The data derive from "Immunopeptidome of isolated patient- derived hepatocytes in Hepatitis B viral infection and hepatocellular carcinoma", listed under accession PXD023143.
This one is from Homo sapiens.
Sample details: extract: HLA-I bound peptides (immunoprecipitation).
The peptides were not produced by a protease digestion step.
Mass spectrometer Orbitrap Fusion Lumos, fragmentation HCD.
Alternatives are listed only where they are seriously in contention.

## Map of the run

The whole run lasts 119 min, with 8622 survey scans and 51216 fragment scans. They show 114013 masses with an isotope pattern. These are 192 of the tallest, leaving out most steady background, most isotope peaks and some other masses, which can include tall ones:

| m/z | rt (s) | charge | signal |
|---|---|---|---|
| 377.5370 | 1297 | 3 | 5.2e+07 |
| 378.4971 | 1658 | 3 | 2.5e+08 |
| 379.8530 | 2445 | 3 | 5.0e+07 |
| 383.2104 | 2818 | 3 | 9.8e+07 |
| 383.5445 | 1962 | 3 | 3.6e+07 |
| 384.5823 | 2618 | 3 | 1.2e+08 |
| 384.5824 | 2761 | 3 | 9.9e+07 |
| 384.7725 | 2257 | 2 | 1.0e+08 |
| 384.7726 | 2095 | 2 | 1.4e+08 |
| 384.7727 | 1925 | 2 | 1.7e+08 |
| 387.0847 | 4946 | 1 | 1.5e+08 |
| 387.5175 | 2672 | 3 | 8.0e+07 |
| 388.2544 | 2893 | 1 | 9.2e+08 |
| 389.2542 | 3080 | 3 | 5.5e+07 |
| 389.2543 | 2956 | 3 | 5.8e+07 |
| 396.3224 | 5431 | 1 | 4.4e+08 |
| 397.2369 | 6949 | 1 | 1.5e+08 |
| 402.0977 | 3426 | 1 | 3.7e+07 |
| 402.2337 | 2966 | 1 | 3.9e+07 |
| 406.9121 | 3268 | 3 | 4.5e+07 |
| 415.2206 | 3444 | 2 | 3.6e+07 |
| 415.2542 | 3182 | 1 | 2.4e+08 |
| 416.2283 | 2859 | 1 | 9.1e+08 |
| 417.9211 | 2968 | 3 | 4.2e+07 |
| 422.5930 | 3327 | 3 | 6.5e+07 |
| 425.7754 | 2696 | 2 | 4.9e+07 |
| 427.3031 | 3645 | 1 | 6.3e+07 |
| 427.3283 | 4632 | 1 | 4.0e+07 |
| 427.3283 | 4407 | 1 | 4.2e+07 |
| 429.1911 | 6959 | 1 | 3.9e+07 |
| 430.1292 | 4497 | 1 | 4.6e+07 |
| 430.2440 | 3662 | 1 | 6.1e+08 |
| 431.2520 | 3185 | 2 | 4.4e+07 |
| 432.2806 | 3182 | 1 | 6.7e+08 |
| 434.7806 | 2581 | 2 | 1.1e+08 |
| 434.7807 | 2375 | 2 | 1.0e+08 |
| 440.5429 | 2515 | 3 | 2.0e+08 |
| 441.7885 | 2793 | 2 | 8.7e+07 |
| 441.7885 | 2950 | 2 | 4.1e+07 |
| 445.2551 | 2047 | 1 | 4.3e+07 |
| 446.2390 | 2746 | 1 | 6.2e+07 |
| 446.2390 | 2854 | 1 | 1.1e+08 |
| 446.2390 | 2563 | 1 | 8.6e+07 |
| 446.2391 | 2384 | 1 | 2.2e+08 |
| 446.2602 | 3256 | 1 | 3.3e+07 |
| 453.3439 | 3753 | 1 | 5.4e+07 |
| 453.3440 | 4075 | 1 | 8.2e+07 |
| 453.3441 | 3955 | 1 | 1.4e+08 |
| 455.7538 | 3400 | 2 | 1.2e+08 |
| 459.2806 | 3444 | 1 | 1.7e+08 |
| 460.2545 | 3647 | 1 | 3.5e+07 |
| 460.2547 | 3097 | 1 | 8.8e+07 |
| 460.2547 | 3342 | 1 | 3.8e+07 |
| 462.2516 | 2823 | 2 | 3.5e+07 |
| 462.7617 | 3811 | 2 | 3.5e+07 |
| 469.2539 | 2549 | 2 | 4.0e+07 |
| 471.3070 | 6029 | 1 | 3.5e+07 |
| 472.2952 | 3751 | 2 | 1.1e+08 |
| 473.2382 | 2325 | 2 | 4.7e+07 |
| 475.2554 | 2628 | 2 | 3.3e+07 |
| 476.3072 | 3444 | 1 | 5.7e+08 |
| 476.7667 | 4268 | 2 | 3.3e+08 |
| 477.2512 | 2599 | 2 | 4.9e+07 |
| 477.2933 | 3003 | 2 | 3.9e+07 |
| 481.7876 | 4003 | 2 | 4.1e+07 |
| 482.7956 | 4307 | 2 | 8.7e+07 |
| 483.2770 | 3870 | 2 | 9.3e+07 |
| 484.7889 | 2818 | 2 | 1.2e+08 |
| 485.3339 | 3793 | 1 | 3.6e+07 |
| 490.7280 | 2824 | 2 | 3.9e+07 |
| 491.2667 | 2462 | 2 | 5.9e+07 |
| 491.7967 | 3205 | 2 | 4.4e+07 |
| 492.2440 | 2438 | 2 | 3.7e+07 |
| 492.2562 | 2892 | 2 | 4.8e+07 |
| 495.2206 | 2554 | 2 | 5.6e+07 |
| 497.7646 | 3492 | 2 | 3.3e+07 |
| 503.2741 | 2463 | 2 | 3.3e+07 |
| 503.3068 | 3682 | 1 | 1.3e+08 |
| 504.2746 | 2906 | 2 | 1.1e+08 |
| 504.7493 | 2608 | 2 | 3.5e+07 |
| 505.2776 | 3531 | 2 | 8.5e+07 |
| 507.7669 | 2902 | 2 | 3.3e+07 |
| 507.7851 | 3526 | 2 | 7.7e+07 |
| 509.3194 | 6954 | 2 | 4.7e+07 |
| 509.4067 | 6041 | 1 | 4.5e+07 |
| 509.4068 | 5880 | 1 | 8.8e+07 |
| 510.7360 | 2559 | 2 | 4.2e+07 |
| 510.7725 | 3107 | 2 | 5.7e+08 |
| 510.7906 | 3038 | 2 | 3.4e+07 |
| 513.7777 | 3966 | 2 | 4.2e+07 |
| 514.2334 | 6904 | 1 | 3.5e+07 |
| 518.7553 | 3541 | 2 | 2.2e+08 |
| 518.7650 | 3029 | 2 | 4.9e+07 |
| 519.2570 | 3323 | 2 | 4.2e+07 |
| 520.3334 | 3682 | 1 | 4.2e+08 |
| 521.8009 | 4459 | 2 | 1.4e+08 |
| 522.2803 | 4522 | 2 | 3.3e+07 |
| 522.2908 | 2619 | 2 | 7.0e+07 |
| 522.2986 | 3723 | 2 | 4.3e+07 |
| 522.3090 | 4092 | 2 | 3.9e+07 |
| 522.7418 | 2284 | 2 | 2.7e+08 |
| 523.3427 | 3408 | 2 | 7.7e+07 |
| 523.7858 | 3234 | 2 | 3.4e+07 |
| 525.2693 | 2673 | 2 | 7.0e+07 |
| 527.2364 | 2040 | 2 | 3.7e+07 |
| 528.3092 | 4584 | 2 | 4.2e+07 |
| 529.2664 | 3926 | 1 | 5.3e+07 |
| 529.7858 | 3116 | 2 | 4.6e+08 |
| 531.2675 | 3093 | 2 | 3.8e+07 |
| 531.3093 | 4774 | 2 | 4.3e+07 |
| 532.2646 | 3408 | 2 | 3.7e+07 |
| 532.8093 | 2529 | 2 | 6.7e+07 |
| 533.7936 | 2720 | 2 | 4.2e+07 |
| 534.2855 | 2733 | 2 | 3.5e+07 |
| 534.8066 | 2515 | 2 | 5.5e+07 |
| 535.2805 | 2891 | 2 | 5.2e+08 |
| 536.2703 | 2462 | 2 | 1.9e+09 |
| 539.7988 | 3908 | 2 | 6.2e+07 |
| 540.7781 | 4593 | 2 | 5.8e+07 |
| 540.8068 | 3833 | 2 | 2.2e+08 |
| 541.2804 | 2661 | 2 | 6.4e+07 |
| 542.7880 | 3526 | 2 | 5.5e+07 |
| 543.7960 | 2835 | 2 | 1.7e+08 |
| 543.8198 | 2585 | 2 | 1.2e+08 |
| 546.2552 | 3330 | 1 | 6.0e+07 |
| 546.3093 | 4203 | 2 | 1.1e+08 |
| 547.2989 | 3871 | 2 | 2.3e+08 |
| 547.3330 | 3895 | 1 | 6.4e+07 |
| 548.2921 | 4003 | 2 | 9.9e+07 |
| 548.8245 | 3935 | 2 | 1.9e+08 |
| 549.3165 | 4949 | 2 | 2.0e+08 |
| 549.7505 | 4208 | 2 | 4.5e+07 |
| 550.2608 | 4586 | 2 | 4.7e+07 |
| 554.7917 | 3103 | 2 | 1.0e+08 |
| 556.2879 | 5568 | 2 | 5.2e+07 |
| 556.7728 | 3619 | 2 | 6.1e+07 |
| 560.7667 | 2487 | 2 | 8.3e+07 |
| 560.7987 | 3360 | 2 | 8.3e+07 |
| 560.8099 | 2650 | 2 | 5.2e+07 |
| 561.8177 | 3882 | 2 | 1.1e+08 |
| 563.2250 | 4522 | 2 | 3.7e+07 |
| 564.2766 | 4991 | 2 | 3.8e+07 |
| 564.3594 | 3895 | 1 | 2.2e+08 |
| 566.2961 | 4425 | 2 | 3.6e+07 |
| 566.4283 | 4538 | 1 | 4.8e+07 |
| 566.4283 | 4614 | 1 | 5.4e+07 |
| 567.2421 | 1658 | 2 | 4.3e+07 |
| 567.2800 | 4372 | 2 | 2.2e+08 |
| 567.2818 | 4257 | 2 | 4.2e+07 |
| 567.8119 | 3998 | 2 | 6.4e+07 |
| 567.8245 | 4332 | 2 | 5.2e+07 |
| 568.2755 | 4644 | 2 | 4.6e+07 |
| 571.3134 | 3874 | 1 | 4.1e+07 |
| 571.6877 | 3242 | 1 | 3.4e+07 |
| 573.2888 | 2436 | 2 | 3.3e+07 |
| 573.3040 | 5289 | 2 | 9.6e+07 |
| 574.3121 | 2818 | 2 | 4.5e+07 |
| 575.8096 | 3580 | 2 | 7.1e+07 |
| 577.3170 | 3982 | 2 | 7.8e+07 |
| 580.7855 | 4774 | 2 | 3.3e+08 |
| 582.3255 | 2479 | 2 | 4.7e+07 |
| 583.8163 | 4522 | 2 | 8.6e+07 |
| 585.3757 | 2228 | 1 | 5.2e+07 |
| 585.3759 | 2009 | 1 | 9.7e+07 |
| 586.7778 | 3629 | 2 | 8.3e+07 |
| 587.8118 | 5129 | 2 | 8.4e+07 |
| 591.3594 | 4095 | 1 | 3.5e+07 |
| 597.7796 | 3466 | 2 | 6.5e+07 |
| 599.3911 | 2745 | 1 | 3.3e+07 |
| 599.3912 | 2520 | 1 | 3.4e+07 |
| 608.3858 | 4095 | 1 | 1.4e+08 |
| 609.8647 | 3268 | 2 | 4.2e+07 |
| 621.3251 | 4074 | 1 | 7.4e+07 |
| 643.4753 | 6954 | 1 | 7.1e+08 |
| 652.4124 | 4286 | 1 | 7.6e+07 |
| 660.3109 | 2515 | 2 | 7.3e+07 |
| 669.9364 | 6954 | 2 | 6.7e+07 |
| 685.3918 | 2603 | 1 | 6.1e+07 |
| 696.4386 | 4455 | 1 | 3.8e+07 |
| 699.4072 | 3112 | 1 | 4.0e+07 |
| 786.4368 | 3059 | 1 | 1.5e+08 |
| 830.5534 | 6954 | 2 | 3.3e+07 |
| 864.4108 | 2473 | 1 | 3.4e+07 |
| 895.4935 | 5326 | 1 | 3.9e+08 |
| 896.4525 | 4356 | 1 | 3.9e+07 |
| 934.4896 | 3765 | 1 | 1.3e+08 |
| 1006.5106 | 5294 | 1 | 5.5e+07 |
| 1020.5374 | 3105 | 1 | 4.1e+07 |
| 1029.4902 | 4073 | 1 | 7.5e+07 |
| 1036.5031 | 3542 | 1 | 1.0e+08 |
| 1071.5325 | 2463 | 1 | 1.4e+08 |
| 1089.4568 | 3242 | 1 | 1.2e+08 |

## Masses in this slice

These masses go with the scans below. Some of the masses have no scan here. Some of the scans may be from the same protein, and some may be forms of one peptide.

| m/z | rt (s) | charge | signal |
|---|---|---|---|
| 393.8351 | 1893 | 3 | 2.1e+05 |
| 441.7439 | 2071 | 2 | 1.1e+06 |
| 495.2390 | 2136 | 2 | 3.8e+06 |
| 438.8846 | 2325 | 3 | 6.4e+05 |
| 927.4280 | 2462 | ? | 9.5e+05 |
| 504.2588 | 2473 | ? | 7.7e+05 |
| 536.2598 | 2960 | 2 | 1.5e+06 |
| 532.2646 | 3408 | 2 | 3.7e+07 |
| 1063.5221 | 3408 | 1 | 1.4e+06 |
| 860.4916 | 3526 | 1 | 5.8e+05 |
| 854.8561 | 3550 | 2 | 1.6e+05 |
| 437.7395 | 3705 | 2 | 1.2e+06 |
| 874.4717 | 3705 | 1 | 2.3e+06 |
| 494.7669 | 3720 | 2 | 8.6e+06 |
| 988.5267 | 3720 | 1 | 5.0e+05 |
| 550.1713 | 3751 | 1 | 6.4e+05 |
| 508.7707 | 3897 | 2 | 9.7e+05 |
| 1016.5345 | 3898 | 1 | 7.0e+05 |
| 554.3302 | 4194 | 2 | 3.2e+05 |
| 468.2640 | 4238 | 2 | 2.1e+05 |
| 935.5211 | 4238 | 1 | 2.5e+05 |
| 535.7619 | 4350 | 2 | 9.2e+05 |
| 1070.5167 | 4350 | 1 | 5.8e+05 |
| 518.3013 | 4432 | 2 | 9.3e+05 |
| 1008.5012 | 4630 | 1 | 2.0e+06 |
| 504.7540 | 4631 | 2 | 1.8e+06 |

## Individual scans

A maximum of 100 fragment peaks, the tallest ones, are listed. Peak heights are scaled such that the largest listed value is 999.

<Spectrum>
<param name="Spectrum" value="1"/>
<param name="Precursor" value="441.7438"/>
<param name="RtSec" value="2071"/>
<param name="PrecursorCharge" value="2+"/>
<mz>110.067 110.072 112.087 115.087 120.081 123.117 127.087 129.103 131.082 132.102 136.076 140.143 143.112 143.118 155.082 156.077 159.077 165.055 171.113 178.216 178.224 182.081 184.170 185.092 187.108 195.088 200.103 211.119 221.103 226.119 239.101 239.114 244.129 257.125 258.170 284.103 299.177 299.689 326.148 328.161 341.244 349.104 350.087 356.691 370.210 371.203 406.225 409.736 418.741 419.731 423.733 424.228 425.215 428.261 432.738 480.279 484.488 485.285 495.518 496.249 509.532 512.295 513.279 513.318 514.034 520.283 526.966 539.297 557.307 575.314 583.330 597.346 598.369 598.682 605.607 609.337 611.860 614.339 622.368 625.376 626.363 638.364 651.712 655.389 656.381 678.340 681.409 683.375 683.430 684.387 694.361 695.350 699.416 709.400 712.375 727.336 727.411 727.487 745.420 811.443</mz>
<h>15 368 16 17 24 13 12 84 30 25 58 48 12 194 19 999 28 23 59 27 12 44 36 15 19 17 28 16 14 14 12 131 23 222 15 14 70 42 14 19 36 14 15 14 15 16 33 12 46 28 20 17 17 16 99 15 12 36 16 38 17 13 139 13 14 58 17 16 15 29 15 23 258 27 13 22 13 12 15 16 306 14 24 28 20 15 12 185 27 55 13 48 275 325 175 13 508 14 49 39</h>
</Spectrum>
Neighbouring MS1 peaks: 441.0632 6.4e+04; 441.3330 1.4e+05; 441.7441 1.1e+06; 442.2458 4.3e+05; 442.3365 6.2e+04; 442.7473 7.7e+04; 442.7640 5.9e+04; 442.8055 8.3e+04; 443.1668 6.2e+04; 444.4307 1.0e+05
Fragment assignments: y1 +H 156.077, y2 +T 257.125, y3 +I 370.210, y5 +RA 597.346, y5++ 299.177, y6 +D 712.375, y6++ 356.691, y7 +V 811.443, y7++ 406.225, b2 +AV 171.113, b5 +DRA 513.279, b6 +I 626.363, b7 +T 727.411, y2-H2O 239.114, y6-H2O 694.361, y6-NH3 695.350, b4-H2O 424.228, b4-NH3 425.215, b5-NH3 496.249, b6-NH3 609.337, b7-H2O 709.400, a2 143.118, a5 485.285, a6 598.369, a7 699.416, prec-H2O++ 432.738, VDR internal 371.203, immonium H 110.072, immonium R-NH3 112.087
Possible sequences:
1) AVDRAITH (confidence 98%)
Source protein: Heterogeneous nuclear ribonucleoprotein L (HNRNPL, P14866)

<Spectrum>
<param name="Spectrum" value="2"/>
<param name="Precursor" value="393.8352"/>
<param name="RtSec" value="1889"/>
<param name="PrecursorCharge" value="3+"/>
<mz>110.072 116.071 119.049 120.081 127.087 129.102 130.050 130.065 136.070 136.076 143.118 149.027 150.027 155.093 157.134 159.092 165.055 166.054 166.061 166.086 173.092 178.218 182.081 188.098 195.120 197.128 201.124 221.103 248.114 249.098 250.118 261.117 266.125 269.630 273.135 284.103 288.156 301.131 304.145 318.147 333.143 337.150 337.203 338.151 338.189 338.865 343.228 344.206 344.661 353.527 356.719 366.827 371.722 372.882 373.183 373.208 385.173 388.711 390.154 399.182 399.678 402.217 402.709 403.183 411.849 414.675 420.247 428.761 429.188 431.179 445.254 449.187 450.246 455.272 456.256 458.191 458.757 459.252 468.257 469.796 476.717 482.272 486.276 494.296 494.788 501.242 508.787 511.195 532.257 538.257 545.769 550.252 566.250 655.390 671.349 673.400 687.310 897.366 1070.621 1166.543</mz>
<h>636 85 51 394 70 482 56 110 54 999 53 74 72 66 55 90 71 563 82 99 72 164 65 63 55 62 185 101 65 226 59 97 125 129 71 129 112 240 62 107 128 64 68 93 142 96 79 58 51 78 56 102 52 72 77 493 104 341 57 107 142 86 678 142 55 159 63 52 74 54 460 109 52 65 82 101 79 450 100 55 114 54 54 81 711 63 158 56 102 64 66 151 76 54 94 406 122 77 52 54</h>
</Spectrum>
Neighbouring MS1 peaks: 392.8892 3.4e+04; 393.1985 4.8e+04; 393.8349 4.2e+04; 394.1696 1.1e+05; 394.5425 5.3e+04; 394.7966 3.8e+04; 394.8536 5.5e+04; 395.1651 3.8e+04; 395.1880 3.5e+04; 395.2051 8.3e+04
Fragment assignments: y1 +M(+15.99) 166.054, b2 +YH 301.131, b3 +Q 429.188, b4 +H 566.250, b6++ +FD 414.675, b7++ +S 458.191, y2-CH4SO 201.124, y3-CH4SO 288.156, y4-CH4SO 403.183, y5-CH4SO 550.252, y6-CH4SO 687.310, y7-H2O++ 431.179, b7-H2O 897.366, b7-H2O++ 449.187, a2 273.135, a4 538.257, immonium H 110.072, immonium F 120.081, immonium Y 136.076
Possible sequences:
1) YHQHFDSVM(+15.99) (confidence 99%)
Source protein: MOB kinase activator 1A (MOB1A, Q9H8S9)

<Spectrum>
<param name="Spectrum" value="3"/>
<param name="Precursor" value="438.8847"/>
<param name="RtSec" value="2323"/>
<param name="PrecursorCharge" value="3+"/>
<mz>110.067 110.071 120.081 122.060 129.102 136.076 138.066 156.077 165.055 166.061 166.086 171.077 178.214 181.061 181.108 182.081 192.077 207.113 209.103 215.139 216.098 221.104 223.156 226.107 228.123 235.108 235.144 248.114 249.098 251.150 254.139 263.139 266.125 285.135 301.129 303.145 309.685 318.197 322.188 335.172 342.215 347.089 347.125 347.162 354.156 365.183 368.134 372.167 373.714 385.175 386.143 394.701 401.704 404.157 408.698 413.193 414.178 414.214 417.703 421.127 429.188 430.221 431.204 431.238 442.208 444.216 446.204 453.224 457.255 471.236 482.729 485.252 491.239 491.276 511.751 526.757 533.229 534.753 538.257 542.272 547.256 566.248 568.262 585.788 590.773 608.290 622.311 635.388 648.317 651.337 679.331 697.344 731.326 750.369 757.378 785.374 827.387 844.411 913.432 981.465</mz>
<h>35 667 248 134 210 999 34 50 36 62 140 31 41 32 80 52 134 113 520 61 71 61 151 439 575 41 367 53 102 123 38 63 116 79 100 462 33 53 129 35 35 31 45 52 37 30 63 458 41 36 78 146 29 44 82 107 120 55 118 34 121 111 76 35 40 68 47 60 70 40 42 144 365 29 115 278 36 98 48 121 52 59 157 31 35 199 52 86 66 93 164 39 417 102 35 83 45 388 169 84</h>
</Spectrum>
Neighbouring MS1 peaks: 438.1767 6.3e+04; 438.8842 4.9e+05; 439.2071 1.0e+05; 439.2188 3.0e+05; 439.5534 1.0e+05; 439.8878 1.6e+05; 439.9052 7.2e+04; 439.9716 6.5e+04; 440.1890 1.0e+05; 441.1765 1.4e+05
Fragment assignments: y1 +F 166.086, y2 +H 303.145, y3 +Q 431.204, y4 +H 568.262, y5 +Y 731.326, y6 +I 844.411, y7 +H 981.465, y7++ 491.239, y8++ +A 526.757, y9++ +Y 608.290, b2 +VY 263.139, b4 +AH 471.236, y2-H2O 285.135, y3-H2O 413.193, y3-NH3 414.178, y6-NH3 827.387, y7-NH3++ 482.729, b4-H2O 453.224, a2 235.144, AH-CO internal 181.108, YA-CO internal 207.113, AH internal 209.103, HI-CO internal 223.156, YA internal 235.108, HI internal 251.150, HQ internal 266.125, YH internal 301.129, AHI internal 322.188, YAH internal 372.167, HIY internal 414.214, YHQ internal 429.188, YAHI internal 485.252, IYHQ internal 542.272, YHQH internal 566.248, immonium H 110.071, immonium F 120.081, immonium Y 136.076
Possible sequences:
1) VYAHIYHQHF (confidence 99%)
Source protein: MOB kinase activator 1A (MOB1A, Q9H8S9) (or a close relative)

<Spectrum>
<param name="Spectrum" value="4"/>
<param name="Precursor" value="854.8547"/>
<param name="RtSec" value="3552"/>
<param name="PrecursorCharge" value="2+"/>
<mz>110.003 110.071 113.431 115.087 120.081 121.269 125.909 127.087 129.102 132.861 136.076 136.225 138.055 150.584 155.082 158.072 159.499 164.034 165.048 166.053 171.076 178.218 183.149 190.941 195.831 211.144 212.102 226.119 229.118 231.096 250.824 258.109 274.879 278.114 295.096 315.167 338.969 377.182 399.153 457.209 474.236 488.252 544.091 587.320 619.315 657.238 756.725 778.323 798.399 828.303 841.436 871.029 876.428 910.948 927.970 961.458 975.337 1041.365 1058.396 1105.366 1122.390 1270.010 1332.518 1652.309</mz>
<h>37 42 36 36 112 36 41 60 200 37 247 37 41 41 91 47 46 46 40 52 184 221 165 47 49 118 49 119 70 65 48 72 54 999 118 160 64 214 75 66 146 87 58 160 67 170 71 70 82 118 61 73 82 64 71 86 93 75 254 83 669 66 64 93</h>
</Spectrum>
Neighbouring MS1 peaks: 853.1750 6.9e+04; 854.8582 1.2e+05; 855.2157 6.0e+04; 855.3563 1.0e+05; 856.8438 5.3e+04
Fragment assignments: y2 +M(+15.99)E 295.096, y10 1122.390, y12 +PI 1332.518, b2 +YN 278.114, b3 +V 377.182, b4 +P 474.236, b5 +I 587.320, y2-CH4SO 231.096, y10-CH4SO 1058.396, y10-NH3 1105.366, b4-NH3 457.209, PEGD internal 399.153, PEGDEE internal 657.238, immonium Y 136.076
Possible sequences:
1) YNVPIPEGDEEGNM(+15.99)E (confidence 90%)
Source protein: Protein kinase C alpha type (PRKCA, P17252)

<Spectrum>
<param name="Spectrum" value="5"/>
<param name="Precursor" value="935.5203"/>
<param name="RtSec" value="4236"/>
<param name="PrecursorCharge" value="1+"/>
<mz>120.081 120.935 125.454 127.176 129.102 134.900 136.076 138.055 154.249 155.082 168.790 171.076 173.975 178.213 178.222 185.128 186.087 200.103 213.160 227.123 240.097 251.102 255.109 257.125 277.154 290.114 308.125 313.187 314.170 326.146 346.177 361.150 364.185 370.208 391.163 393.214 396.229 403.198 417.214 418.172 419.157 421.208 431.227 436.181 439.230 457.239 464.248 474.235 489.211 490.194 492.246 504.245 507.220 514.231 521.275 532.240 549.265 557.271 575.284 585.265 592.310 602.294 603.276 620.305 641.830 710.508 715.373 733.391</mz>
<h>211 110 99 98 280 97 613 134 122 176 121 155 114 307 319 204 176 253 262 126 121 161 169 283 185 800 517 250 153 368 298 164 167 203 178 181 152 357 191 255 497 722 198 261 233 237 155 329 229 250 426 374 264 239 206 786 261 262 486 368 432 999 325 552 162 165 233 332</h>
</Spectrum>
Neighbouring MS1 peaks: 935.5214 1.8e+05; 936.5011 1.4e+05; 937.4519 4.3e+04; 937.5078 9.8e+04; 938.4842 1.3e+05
Fragment assignments: b2 +IA 185.128, b3 +Q 313.187, b4 +G 370.208, b5 +S 457.239, b6 +Y 620.305, b7 +I 733.391, b5-H2O 439.230, b6-H2O 602.294, b6-NH3 603.276, b7-H2O 715.373, a6 592.310, AQG internal 257.125, GSY-H2O internal 290.114, GSY internal 308.125, SYI-H2O internal 346.177, SYI internal 364.185, GSYI internal 421.208, QGSY internal 436.181, immonium Y 136.076
Possible sequences:
1) IAQGSYIAL (confidence 99%)
Source protein: BOS complex subunit NOMO2 (NOMO2, Q5JPE7) (or a close relative)

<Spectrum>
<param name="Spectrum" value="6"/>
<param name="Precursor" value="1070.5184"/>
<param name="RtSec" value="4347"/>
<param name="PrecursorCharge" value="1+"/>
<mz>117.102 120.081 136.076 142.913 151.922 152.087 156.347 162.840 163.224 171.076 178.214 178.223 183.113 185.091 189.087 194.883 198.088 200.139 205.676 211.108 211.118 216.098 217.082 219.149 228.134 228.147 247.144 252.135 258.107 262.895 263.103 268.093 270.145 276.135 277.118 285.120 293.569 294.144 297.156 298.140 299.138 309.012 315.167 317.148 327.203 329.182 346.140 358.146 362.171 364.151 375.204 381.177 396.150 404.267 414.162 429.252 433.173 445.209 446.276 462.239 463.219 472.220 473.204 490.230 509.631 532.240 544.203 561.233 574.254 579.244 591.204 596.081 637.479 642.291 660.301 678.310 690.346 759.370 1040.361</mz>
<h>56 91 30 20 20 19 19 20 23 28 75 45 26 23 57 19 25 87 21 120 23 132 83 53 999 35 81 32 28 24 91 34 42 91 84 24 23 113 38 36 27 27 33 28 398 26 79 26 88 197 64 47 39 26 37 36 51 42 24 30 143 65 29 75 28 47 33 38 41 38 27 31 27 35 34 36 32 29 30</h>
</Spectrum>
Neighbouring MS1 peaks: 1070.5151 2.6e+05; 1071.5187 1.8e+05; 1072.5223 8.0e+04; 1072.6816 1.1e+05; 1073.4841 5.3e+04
Fragment assignments: y2 +QF 294.144, y3 +S 381.177, b2 +VQ 228.134, b3 +V 327.203, b6 +FDT 690.346, y2-H2O 276.135, y5-H2O 579.244, b7-H2O 759.370, a2 200.139, TSQ internal 317.148, FDT-H2O internal 346.140, VFD internal 362.171, FDT internal 364.151, QVF internal 375.204, VFDT internal 463.219, QVFD internal 490.230, immonium F 120.081
Possible sequences:
1) VQVFDTSQF (confidence 98%)
Source protein: Interferon regulatory factor 8 (IRF8, Q02556)

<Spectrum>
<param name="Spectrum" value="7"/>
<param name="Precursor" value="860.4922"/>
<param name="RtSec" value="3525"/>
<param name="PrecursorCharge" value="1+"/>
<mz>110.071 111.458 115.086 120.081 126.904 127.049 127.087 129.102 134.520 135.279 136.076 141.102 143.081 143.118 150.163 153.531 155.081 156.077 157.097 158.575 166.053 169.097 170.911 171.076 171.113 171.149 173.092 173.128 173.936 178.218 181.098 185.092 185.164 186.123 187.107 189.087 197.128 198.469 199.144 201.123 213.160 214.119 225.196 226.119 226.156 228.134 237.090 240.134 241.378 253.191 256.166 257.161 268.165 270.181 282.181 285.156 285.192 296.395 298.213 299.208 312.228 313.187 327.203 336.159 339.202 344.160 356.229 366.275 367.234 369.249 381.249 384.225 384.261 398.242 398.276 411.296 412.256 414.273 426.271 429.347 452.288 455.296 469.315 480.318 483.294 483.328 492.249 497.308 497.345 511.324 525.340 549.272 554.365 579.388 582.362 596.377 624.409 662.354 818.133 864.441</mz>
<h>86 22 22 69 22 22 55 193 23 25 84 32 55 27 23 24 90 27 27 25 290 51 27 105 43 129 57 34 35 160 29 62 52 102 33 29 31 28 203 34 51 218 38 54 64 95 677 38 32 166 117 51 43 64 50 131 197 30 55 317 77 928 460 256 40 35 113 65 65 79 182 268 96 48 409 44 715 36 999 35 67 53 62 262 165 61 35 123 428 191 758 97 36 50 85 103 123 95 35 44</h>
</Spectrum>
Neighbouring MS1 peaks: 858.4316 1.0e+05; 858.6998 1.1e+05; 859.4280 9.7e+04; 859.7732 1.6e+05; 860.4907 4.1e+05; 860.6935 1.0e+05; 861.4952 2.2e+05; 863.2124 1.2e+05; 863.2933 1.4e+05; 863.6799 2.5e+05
Fragment assignments: y1 +M(+15.99) 166.053, y2 +A 237.090, y3 +V 336.159, y5 +GV 492.249, y6 +G 549.272, y7 +I 662.354, b2 +VV 199.144, b3 +I 312.228, b4 +G 369.249, b5 +G 426.271, b6 +V 525.340, b7 +V 624.409, y2-CH4SO 173.092, a2 171.149, a5 398.276, a6 497.345, GGV internal 214.119, IGG internal 228.134, GVV internal 256.166, VIG internal 270.181, GGVV internal 313.187, VIGG internal 327.203
Possible sequences:
1) VVIGGVVAM(+15.99) (confidence 99%)
Source protein: Interferon alpha-inducible protein 27, mitochondrial (IFI27, P40305)

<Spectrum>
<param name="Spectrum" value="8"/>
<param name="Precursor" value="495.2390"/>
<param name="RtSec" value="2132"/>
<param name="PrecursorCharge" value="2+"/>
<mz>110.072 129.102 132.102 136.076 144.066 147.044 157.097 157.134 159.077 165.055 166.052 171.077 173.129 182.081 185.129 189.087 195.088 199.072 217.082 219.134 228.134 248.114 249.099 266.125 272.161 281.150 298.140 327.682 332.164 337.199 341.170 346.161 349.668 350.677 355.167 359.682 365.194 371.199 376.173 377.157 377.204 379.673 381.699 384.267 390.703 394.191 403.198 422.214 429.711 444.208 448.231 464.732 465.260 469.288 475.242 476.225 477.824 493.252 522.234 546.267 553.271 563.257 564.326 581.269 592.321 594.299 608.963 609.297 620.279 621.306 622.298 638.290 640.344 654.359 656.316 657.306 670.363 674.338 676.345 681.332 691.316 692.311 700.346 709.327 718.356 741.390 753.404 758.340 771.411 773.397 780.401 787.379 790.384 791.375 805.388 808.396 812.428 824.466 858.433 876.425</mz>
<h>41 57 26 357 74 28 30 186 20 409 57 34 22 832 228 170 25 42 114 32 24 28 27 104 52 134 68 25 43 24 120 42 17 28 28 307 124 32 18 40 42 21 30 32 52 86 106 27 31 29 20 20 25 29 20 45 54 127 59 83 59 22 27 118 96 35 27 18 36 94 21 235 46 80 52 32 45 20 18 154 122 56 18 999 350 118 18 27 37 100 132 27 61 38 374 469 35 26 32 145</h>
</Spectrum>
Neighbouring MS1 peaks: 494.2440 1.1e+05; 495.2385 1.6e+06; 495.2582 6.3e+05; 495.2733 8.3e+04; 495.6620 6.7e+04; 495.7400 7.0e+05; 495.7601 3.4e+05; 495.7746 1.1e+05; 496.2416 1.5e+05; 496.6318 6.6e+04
Fragment assignments: y1 +Y 182.081, y2 +V 281.150, y5 +HGA 546.267, y7 +VQ 773.397, b2 +DT 217.082, b4 +VQ 444.208, b5 +H 581.269, b6 +G 638.290, b7 +A 709.327, b7++ 355.167, b8 +V 808.396, y6-NH3 657.306, b2-H2O 199.072, b3-H2O 298.140, b5-H2O 563.257, b6-H2O 620.279, b7-H2O 691.316, b7-H2O++ 346.161, b8-H2O 790.384, b8-NH3 791.375, a2 189.087, a5 553.271, a7 681.332, a8 780.401, HG internal 195.088, VQ internal 228.134, QH internal 266.125, VQH internal 365.194, VQHG internal 422.214, immonium H 110.072, immonium Y 136.076
Possible sequences:
1) DTVQHGAVY (confidence 99%)
Source protein: Splicing regulator SDE2 (SDE2, Q6IQ49)

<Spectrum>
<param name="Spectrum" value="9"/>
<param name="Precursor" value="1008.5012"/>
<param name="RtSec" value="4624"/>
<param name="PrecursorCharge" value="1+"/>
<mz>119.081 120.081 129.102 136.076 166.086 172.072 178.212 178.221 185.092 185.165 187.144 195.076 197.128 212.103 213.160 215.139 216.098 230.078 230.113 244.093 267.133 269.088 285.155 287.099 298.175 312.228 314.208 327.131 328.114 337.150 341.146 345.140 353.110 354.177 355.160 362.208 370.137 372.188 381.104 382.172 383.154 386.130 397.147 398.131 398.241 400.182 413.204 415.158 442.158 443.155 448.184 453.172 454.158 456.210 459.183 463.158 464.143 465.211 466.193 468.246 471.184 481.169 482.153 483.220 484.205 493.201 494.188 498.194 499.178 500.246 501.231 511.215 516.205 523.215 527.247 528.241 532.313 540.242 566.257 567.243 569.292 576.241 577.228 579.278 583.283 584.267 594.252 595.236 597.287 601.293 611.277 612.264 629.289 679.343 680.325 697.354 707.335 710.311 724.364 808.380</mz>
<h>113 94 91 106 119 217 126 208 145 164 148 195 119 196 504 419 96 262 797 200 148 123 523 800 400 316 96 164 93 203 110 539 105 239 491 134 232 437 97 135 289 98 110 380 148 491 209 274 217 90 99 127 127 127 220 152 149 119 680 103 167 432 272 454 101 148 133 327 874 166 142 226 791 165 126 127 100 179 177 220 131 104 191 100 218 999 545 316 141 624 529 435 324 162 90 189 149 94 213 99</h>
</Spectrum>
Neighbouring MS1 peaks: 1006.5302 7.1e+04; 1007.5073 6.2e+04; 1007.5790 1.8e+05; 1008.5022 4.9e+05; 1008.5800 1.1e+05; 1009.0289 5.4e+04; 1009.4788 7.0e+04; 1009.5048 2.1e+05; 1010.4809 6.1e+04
Fragment assignments: y1 +F 166.086, y2 +T 267.133, b2 +TQ 230.113, b3 +D 345.140, b4 +N 459.183, b5 +G 516.205, b6 +I 629.289, y3-H2O 362.208, y5-H2O 532.313, b4-NH3 442.158, b5-H2O 498.194, b5-NH3 499.178, b6-H2O 611.277, b6-NH3 612.264, b7-H2O 724.364, a6 601.293, NGI internal 285.155, DNG internal 287.099, NGIL internal 398.241, DNGI internal 400.182, QDNG internal 415.158, immonium F 120.081
Possible sequences:
1) TQDNGILTF (confidence 99%)
Source protein: BOS complex subunit NOMO2 (NOMO2, Q5JPE7) (or a close relative)

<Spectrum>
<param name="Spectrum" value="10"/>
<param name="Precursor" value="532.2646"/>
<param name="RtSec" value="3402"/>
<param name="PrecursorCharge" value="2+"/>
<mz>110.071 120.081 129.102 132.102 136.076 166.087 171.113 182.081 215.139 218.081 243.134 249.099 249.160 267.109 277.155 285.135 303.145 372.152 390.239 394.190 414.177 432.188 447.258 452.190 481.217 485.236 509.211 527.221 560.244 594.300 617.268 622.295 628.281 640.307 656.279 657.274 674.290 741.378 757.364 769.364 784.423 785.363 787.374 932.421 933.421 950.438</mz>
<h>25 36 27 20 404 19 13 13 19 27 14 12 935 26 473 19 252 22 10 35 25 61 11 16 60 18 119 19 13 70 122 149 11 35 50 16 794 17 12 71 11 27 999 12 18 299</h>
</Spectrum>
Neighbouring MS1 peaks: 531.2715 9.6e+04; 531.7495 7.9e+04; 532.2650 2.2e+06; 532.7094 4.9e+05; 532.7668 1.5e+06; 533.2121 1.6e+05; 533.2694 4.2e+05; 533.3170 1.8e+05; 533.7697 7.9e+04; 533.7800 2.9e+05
Fragment assignments: y1 +F 166.087, y2 +H 303.145, y3 +E 432.188, y4 +Q 560.244, y5 +G 617.268, y6 +G 674.290, y7 +I 787.374, y7++ 394.190, y8 +Y 950.438, b2 +IY 277.155, b3 +I 390.239, b4 +G 447.258, y2-H2O 285.135, y3-H2O 414.177, y6-H2O 656.279, y7-H2O 769.364, y8-H2O 932.421, a2 249.160, IG internal 171.113, EH-H2O internal 249.099, EH internal 267.109, GGQE internal 372.152, GQEH internal 452.190, immonium H 110.071, immonium F 120.081, immonium Y 136.076
Possible sequences:
1) IYIGGQEHF (confidence 99%)
Source protein: Xanthine dehydrogenase/oxidase (XDH, P47989)

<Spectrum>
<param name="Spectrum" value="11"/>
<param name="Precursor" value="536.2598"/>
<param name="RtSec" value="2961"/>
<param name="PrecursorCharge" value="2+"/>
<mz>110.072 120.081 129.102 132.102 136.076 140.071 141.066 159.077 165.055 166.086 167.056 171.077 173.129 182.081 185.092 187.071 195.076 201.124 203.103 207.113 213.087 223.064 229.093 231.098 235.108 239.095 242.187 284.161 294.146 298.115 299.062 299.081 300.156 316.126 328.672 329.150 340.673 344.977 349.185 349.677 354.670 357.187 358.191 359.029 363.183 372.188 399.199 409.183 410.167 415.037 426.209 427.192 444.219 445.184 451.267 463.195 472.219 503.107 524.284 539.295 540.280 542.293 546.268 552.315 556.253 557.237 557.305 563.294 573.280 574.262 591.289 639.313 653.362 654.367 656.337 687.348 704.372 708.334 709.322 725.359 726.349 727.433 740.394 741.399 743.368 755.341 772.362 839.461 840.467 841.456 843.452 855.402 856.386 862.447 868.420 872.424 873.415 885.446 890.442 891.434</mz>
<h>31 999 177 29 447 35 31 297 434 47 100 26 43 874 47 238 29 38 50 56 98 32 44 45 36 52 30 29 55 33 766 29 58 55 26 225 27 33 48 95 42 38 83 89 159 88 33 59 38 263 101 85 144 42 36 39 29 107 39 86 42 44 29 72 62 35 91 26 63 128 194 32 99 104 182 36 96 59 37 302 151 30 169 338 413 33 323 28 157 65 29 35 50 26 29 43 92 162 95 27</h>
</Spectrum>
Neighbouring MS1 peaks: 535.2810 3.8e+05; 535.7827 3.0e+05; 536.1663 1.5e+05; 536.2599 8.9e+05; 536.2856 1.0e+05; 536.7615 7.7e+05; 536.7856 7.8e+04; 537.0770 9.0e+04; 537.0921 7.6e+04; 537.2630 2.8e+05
Fragment assignments: y1 +Y 182.081, y2 +F 329.150, y6 772.362, y7 +I 885.446, b2 +DA 187.071, b3 +I 300.156, b5 +KN 542.293, b6 +N 656.337, b6++ 328.672, b7 +S 743.368, b7++ 372.188, b8 +F 890.442, y6-NH3 755.341, y7-NH3 868.420, b5-H2O 524.284, b6-NH3 639.313, b7-H2O 725.359, b7-H2O++ 363.183, b8-H2O 872.424, b8-NH3 873.415, a2 159.077, a8 862.447, SF-CO internal 207.113, NN internal 229.093, SF internal 235.108, IK internal 242.187, NNS-H2O internal 298.115, NNS internal 316.126, KNN internal 357.187, KNNS internal 444.219, NNSF internal 463.195, immonium F 120.081, immonium Y 136.076
Possible sequences:
1) DAIKNNSFY (confidence 99%)
Source protein: Xanthine dehydrogenase/oxidase (XDH, P47989)
Probable co-eluting peptide: ETVSTTLRY (2+), giving b2 231.098, y3 451.267, y4 552.315, y5 653.362, y6 740.394, y7 839.461

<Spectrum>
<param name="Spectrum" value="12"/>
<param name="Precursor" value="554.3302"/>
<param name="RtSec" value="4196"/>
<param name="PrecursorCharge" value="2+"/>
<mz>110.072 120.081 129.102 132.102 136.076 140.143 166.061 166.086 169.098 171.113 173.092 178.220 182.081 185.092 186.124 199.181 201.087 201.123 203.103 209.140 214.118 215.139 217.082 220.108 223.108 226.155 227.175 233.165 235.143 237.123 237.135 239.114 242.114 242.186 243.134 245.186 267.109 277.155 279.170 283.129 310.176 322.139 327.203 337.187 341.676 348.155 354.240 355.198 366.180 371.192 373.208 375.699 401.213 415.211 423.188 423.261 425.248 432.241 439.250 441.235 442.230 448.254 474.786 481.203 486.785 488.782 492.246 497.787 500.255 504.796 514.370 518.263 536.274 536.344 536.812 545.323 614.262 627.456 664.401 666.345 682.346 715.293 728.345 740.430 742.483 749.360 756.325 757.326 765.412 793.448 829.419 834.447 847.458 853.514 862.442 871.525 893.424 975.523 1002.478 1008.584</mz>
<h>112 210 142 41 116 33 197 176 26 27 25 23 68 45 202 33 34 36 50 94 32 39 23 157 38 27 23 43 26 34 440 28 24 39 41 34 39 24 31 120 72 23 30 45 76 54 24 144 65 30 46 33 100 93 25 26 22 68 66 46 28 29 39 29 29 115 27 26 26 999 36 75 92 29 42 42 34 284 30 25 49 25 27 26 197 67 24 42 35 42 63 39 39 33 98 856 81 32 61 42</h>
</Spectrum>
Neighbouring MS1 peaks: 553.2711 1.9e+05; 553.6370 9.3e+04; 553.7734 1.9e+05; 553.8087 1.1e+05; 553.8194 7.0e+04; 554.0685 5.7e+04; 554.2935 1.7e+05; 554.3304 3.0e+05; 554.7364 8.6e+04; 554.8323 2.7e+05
Fragment assignments: y1 +L 132.102, y2 +L 245.186, y4 +RL 514.370, y5 +L 627.456, y6 +D 742.483, y7 +E 871.525, y8 +H 1008.584, y8++ 504.796, b2 +VH 237.135, b3 +E 366.180, b4 +D 481.203, b6++ +LR 375.699, b7++ +L 432.241, b8++ +L 488.782, y2-H2O 227.175, y7-H2O 853.514, a2 209.140, prec-H2O++ 545.323, HE-CO internal 239.114, HE internal 267.109, immonium H 110.072
Possible sequences:
1) VHEDLRLLL (confidence 99%)
Source protein: Nucleolar protein 56 (NOP56, O00567)

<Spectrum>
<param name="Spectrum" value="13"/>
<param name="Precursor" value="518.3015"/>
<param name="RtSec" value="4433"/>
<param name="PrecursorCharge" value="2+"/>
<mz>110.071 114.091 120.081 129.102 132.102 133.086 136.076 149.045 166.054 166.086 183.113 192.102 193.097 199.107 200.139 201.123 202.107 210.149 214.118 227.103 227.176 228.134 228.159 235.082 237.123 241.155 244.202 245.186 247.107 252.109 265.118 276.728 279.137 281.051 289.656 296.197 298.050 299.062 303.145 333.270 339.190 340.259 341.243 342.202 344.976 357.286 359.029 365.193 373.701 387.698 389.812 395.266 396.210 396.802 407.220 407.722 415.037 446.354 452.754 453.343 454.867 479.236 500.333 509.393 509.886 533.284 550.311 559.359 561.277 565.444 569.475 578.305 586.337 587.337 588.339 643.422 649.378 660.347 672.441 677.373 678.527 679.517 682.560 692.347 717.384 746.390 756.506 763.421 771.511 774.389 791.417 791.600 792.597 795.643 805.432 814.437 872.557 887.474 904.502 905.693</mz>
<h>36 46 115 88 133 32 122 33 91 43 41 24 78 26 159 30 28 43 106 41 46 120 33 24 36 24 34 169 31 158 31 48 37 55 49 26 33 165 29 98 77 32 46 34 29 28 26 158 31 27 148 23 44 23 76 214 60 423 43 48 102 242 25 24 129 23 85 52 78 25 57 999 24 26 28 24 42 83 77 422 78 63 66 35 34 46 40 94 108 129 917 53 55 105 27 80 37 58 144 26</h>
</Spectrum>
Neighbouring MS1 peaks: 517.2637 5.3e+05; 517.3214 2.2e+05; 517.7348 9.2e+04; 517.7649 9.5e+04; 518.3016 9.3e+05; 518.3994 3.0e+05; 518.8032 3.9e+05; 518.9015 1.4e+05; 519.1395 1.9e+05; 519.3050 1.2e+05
Fragment assignments: y1 +L 132.102, y2 +L 245.186, b2 +NH 252.109, b3 +L 365.193, b4 +N 479.236, b5 +V 578.305, b5++ 289.656, b6 +V 677.373, b6++ 339.190, b7 +N 791.417, b7++ 396.210, b8 +L 904.502, b8++ 452.754, y1-H2O 114.091, y2-H2O 227.176, y3-NH3 342.202, b2-NH3 235.082, b5-NH3 561.277, b6-NH3 660.347, b7-NH3 774.389, b7-NH3++ 387.698, b8-NH3 887.474, a5 550.311, a6 649.378, a7 763.421, LN-CO internal 200.139, NV internal 214.118, LN internal 228.134, immonium H 110.071
Possible sequences:
1) NHLNVVNLL (confidence 99%)
Source protein: Vascular endothelial growth factor receptor 3 (FLT4, P35916)

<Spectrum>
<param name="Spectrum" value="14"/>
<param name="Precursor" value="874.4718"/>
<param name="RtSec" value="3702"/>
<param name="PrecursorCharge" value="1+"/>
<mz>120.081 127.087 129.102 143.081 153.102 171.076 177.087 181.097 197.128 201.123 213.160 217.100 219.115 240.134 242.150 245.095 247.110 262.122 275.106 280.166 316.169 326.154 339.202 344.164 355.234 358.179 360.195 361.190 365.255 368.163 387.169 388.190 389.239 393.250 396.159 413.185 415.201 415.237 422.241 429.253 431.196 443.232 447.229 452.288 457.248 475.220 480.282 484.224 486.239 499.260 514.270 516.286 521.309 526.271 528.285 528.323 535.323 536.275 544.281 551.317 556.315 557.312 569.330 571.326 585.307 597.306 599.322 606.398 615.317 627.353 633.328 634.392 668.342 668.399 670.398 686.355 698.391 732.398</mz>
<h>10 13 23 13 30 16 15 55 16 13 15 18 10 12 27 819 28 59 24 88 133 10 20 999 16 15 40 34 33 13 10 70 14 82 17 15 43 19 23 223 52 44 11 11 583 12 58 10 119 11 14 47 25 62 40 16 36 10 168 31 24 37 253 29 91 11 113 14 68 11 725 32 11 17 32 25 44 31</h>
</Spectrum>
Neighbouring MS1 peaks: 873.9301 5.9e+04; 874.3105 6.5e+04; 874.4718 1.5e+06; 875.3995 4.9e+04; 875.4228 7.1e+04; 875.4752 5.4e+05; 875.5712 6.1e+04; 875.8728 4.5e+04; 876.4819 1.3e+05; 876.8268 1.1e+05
Fragment assignments: y2 +SA 177.087, y4 +VL 389.239, y5 +M(+15.99) 536.275, y6 +P 633.328, y7 +V 732.398, b2 +AA 143.081, b3 +V 242.150, b4 +P 339.202, b5 +M(+15.99) 486.239, b6 +V 585.307, b7 +L 698.391, y6-CH4SO 569.330, y6-H2O 615.317, y7-CH4SO 668.399, b5-CH4SO 422.241, b6-CH4SO 521.309, b7-CH4SO 634.392, a6 557.312, a7 670.398
Possible sequences:
1) AAVPM(+15.99)VLSA (confidence 99%)
Source protein: Interferon alpha-inducible protein 27, mitochondrial (IFI27, P40305)

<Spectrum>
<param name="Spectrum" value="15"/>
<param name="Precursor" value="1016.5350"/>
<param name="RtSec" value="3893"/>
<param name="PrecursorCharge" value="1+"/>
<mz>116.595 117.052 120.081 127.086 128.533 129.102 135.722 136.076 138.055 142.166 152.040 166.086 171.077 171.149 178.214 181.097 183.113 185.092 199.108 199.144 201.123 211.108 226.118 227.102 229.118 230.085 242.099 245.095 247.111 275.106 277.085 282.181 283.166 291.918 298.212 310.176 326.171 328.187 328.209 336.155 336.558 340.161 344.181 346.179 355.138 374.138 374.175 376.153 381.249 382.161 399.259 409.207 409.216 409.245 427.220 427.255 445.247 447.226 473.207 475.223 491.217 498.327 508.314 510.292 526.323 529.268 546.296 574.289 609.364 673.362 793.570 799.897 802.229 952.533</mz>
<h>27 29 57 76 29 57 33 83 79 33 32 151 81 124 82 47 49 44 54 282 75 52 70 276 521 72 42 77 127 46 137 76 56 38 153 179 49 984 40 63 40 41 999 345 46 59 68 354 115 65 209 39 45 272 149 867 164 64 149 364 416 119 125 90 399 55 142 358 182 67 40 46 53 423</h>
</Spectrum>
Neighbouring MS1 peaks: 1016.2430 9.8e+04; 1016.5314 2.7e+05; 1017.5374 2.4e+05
Fragment assignments: y3 +PEV 344.181, y4 +M(+15.99) 491.217, b2 +EV 229.118, b3 +V 328.187, b4 +V 427.255, b5 +V 526.323, b6 +M(+15.99) 673.362, y3-H2O 326.171, y4-CH4SO 427.220, y4-H2O 473.207, b4-H2O 409.245, b5-H2O 508.314, b6-CH4SO 609.364, a2 201.123, a4 399.259, a5 498.327, prec-CH4SO 952.533, VV-CO internal 171.149, PE-CO internal 199.108, VV internal 199.144, PE internal 227.102, M(+15.99)P internal 245.095, VM(+15.99) internal 247.111, VVV internal 298.212, VVM(+15.99) internal 346.179, M(+15.99)PE internal 374.138, VVVM(+15.99) internal 445.247
Possible sequences:
1) EVVVVM(+15.99)PEV (confidence 99%)
Source protein: UDP-glucuronosyltransferase 1A9 (UGT1A9, O60656) (or a close relative)

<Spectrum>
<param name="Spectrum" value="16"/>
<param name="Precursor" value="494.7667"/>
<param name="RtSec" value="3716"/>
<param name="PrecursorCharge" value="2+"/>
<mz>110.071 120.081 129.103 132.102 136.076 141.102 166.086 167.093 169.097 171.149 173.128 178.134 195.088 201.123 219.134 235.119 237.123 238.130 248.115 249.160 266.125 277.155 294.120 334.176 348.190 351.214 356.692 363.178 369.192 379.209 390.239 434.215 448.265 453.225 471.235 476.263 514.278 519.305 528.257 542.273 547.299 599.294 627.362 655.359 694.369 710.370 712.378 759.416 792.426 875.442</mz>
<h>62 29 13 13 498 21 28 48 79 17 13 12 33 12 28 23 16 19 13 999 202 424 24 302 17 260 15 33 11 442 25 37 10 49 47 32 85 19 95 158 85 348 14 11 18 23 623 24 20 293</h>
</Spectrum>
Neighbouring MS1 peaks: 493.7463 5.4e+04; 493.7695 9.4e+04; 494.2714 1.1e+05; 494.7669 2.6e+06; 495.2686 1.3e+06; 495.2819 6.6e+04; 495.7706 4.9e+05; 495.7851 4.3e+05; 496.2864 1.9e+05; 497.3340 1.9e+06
Fragment assignments: y1 +F 166.086, y2 +A 237.123, y3 +P 334.176, y4 +H 471.235, y5 +G 528.257, y6 +A 599.294, y7 +I 712.378, y7++ 356.692, y8 +Y 875.442, b2 +IY 277.155, b3 +I 390.239, b6 +AGH 655.359, y4-H2O 453.225, a2 249.160, a6 627.362, PA-CO internal 141.102, GH-CO internal 167.093, PA internal 169.097, GH internal 195.088, HP internal 235.119, AGH internal 266.125, YIA internal 348.190, AGHP internal 363.178, IAGH internal 379.209, immonium H 110.071, immonium F 120.081, immonium Y 136.076
Possible sequences:
1) IYIAGHPAF (confidence 99%)
Source protein: Heterogeneous nuclear ribonucleoprotein L (HNRNPL, P14866)

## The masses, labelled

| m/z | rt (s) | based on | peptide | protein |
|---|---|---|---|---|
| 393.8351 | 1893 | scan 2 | YHQHFDSVM(+15.99) | MOB1A |
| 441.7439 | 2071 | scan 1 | AVDRAITH | HNRNPL |
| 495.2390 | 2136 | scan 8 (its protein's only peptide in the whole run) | DTVQHGAVY | SDE2 (rests on one peptide) |
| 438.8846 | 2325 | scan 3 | VYAHIYHQHF | MOB1A (or a close relative) |
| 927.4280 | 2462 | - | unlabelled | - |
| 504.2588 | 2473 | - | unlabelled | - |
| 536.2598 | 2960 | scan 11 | DAIKNNSFY | XDH |
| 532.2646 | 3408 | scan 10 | IYIGGQEHF | XDH |
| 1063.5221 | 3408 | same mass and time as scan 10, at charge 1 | IYIGGQEHF | XDH |
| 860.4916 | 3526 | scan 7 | VVIGGVVAM(+15.99) | IFI27 |
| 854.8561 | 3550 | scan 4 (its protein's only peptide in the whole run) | YNVPIPEGDEEGNM(+15.99)E | PRKCA (rests on one peptide) |
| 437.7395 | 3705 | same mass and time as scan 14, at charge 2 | AAVPM(+15.99)VLSA | IFI27 |
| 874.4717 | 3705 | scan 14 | AAVPM(+15.99)VLSA | IFI27 |
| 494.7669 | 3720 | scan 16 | IYIAGHPAF | HNRNPL |
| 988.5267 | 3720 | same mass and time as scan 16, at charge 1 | IYIAGHPAF | HNRNPL |
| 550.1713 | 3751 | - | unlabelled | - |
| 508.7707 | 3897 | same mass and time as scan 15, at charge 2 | EVVVVM(+15.99)PEV | UGT1A9 (or a close relative) |
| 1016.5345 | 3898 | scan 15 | EVVVVM(+15.99)PEV | UGT1A9 (or a close relative) |
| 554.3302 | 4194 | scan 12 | VHEDLRLLL | NOP56 |
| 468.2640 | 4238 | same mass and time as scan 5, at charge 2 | IAQGSYIAL | NOMO2 (or a close relative) |
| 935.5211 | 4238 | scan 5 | IAQGSYIAL | NOMO2 (or a close relative) |
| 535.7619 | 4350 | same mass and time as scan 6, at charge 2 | VQVFDTSQF | IRF8 |
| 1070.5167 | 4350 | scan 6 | VQVFDTSQF | IRF8 |
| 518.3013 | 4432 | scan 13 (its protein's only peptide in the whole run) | NHLNVVNLL | FLT4 (rests on one peptide) |
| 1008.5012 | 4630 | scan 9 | TQDNGILTF | NOMO2 (or a close relative) |
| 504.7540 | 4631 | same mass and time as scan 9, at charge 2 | TQDNGILTF | NOMO2 (or a close relative) |

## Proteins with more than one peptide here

- Scans 1 and 16: 2 peptides of Heterogeneous nuclear ribonucleoprotein L (HNRNPL, P14866). These scans cover residues 162-170 and 431-438 of its 589 residues.
- Scans 2 and 3: 2 peptides of MOB kinase activator 1A (MOB1A, Q9H8S9). These scans cover residues 158-171 of its 216 residues. 1 of the peptides could also come from a close relative.
- Scans 5 and 9: 2 peptides of BOS complex subunit NOMO2 (NOMO2, Q5JPE7). These scans cover residues 908-916 and 1156-1164 of its 1267 residues. Each could also come from a close relative.
- Scans 7 and 14: 2 peptides of Interferon alpha-inducible protein 27, mitochondrial (IFI27, P40305). These scans cover residues 36-53 of its 122 residues.
- Scans 10 and 11: 2 peptides of Xanthine dehydrogenase/oxidase (XDH, P47989). These scans cover residues 701-709 and 735-743 of its 1333 residues.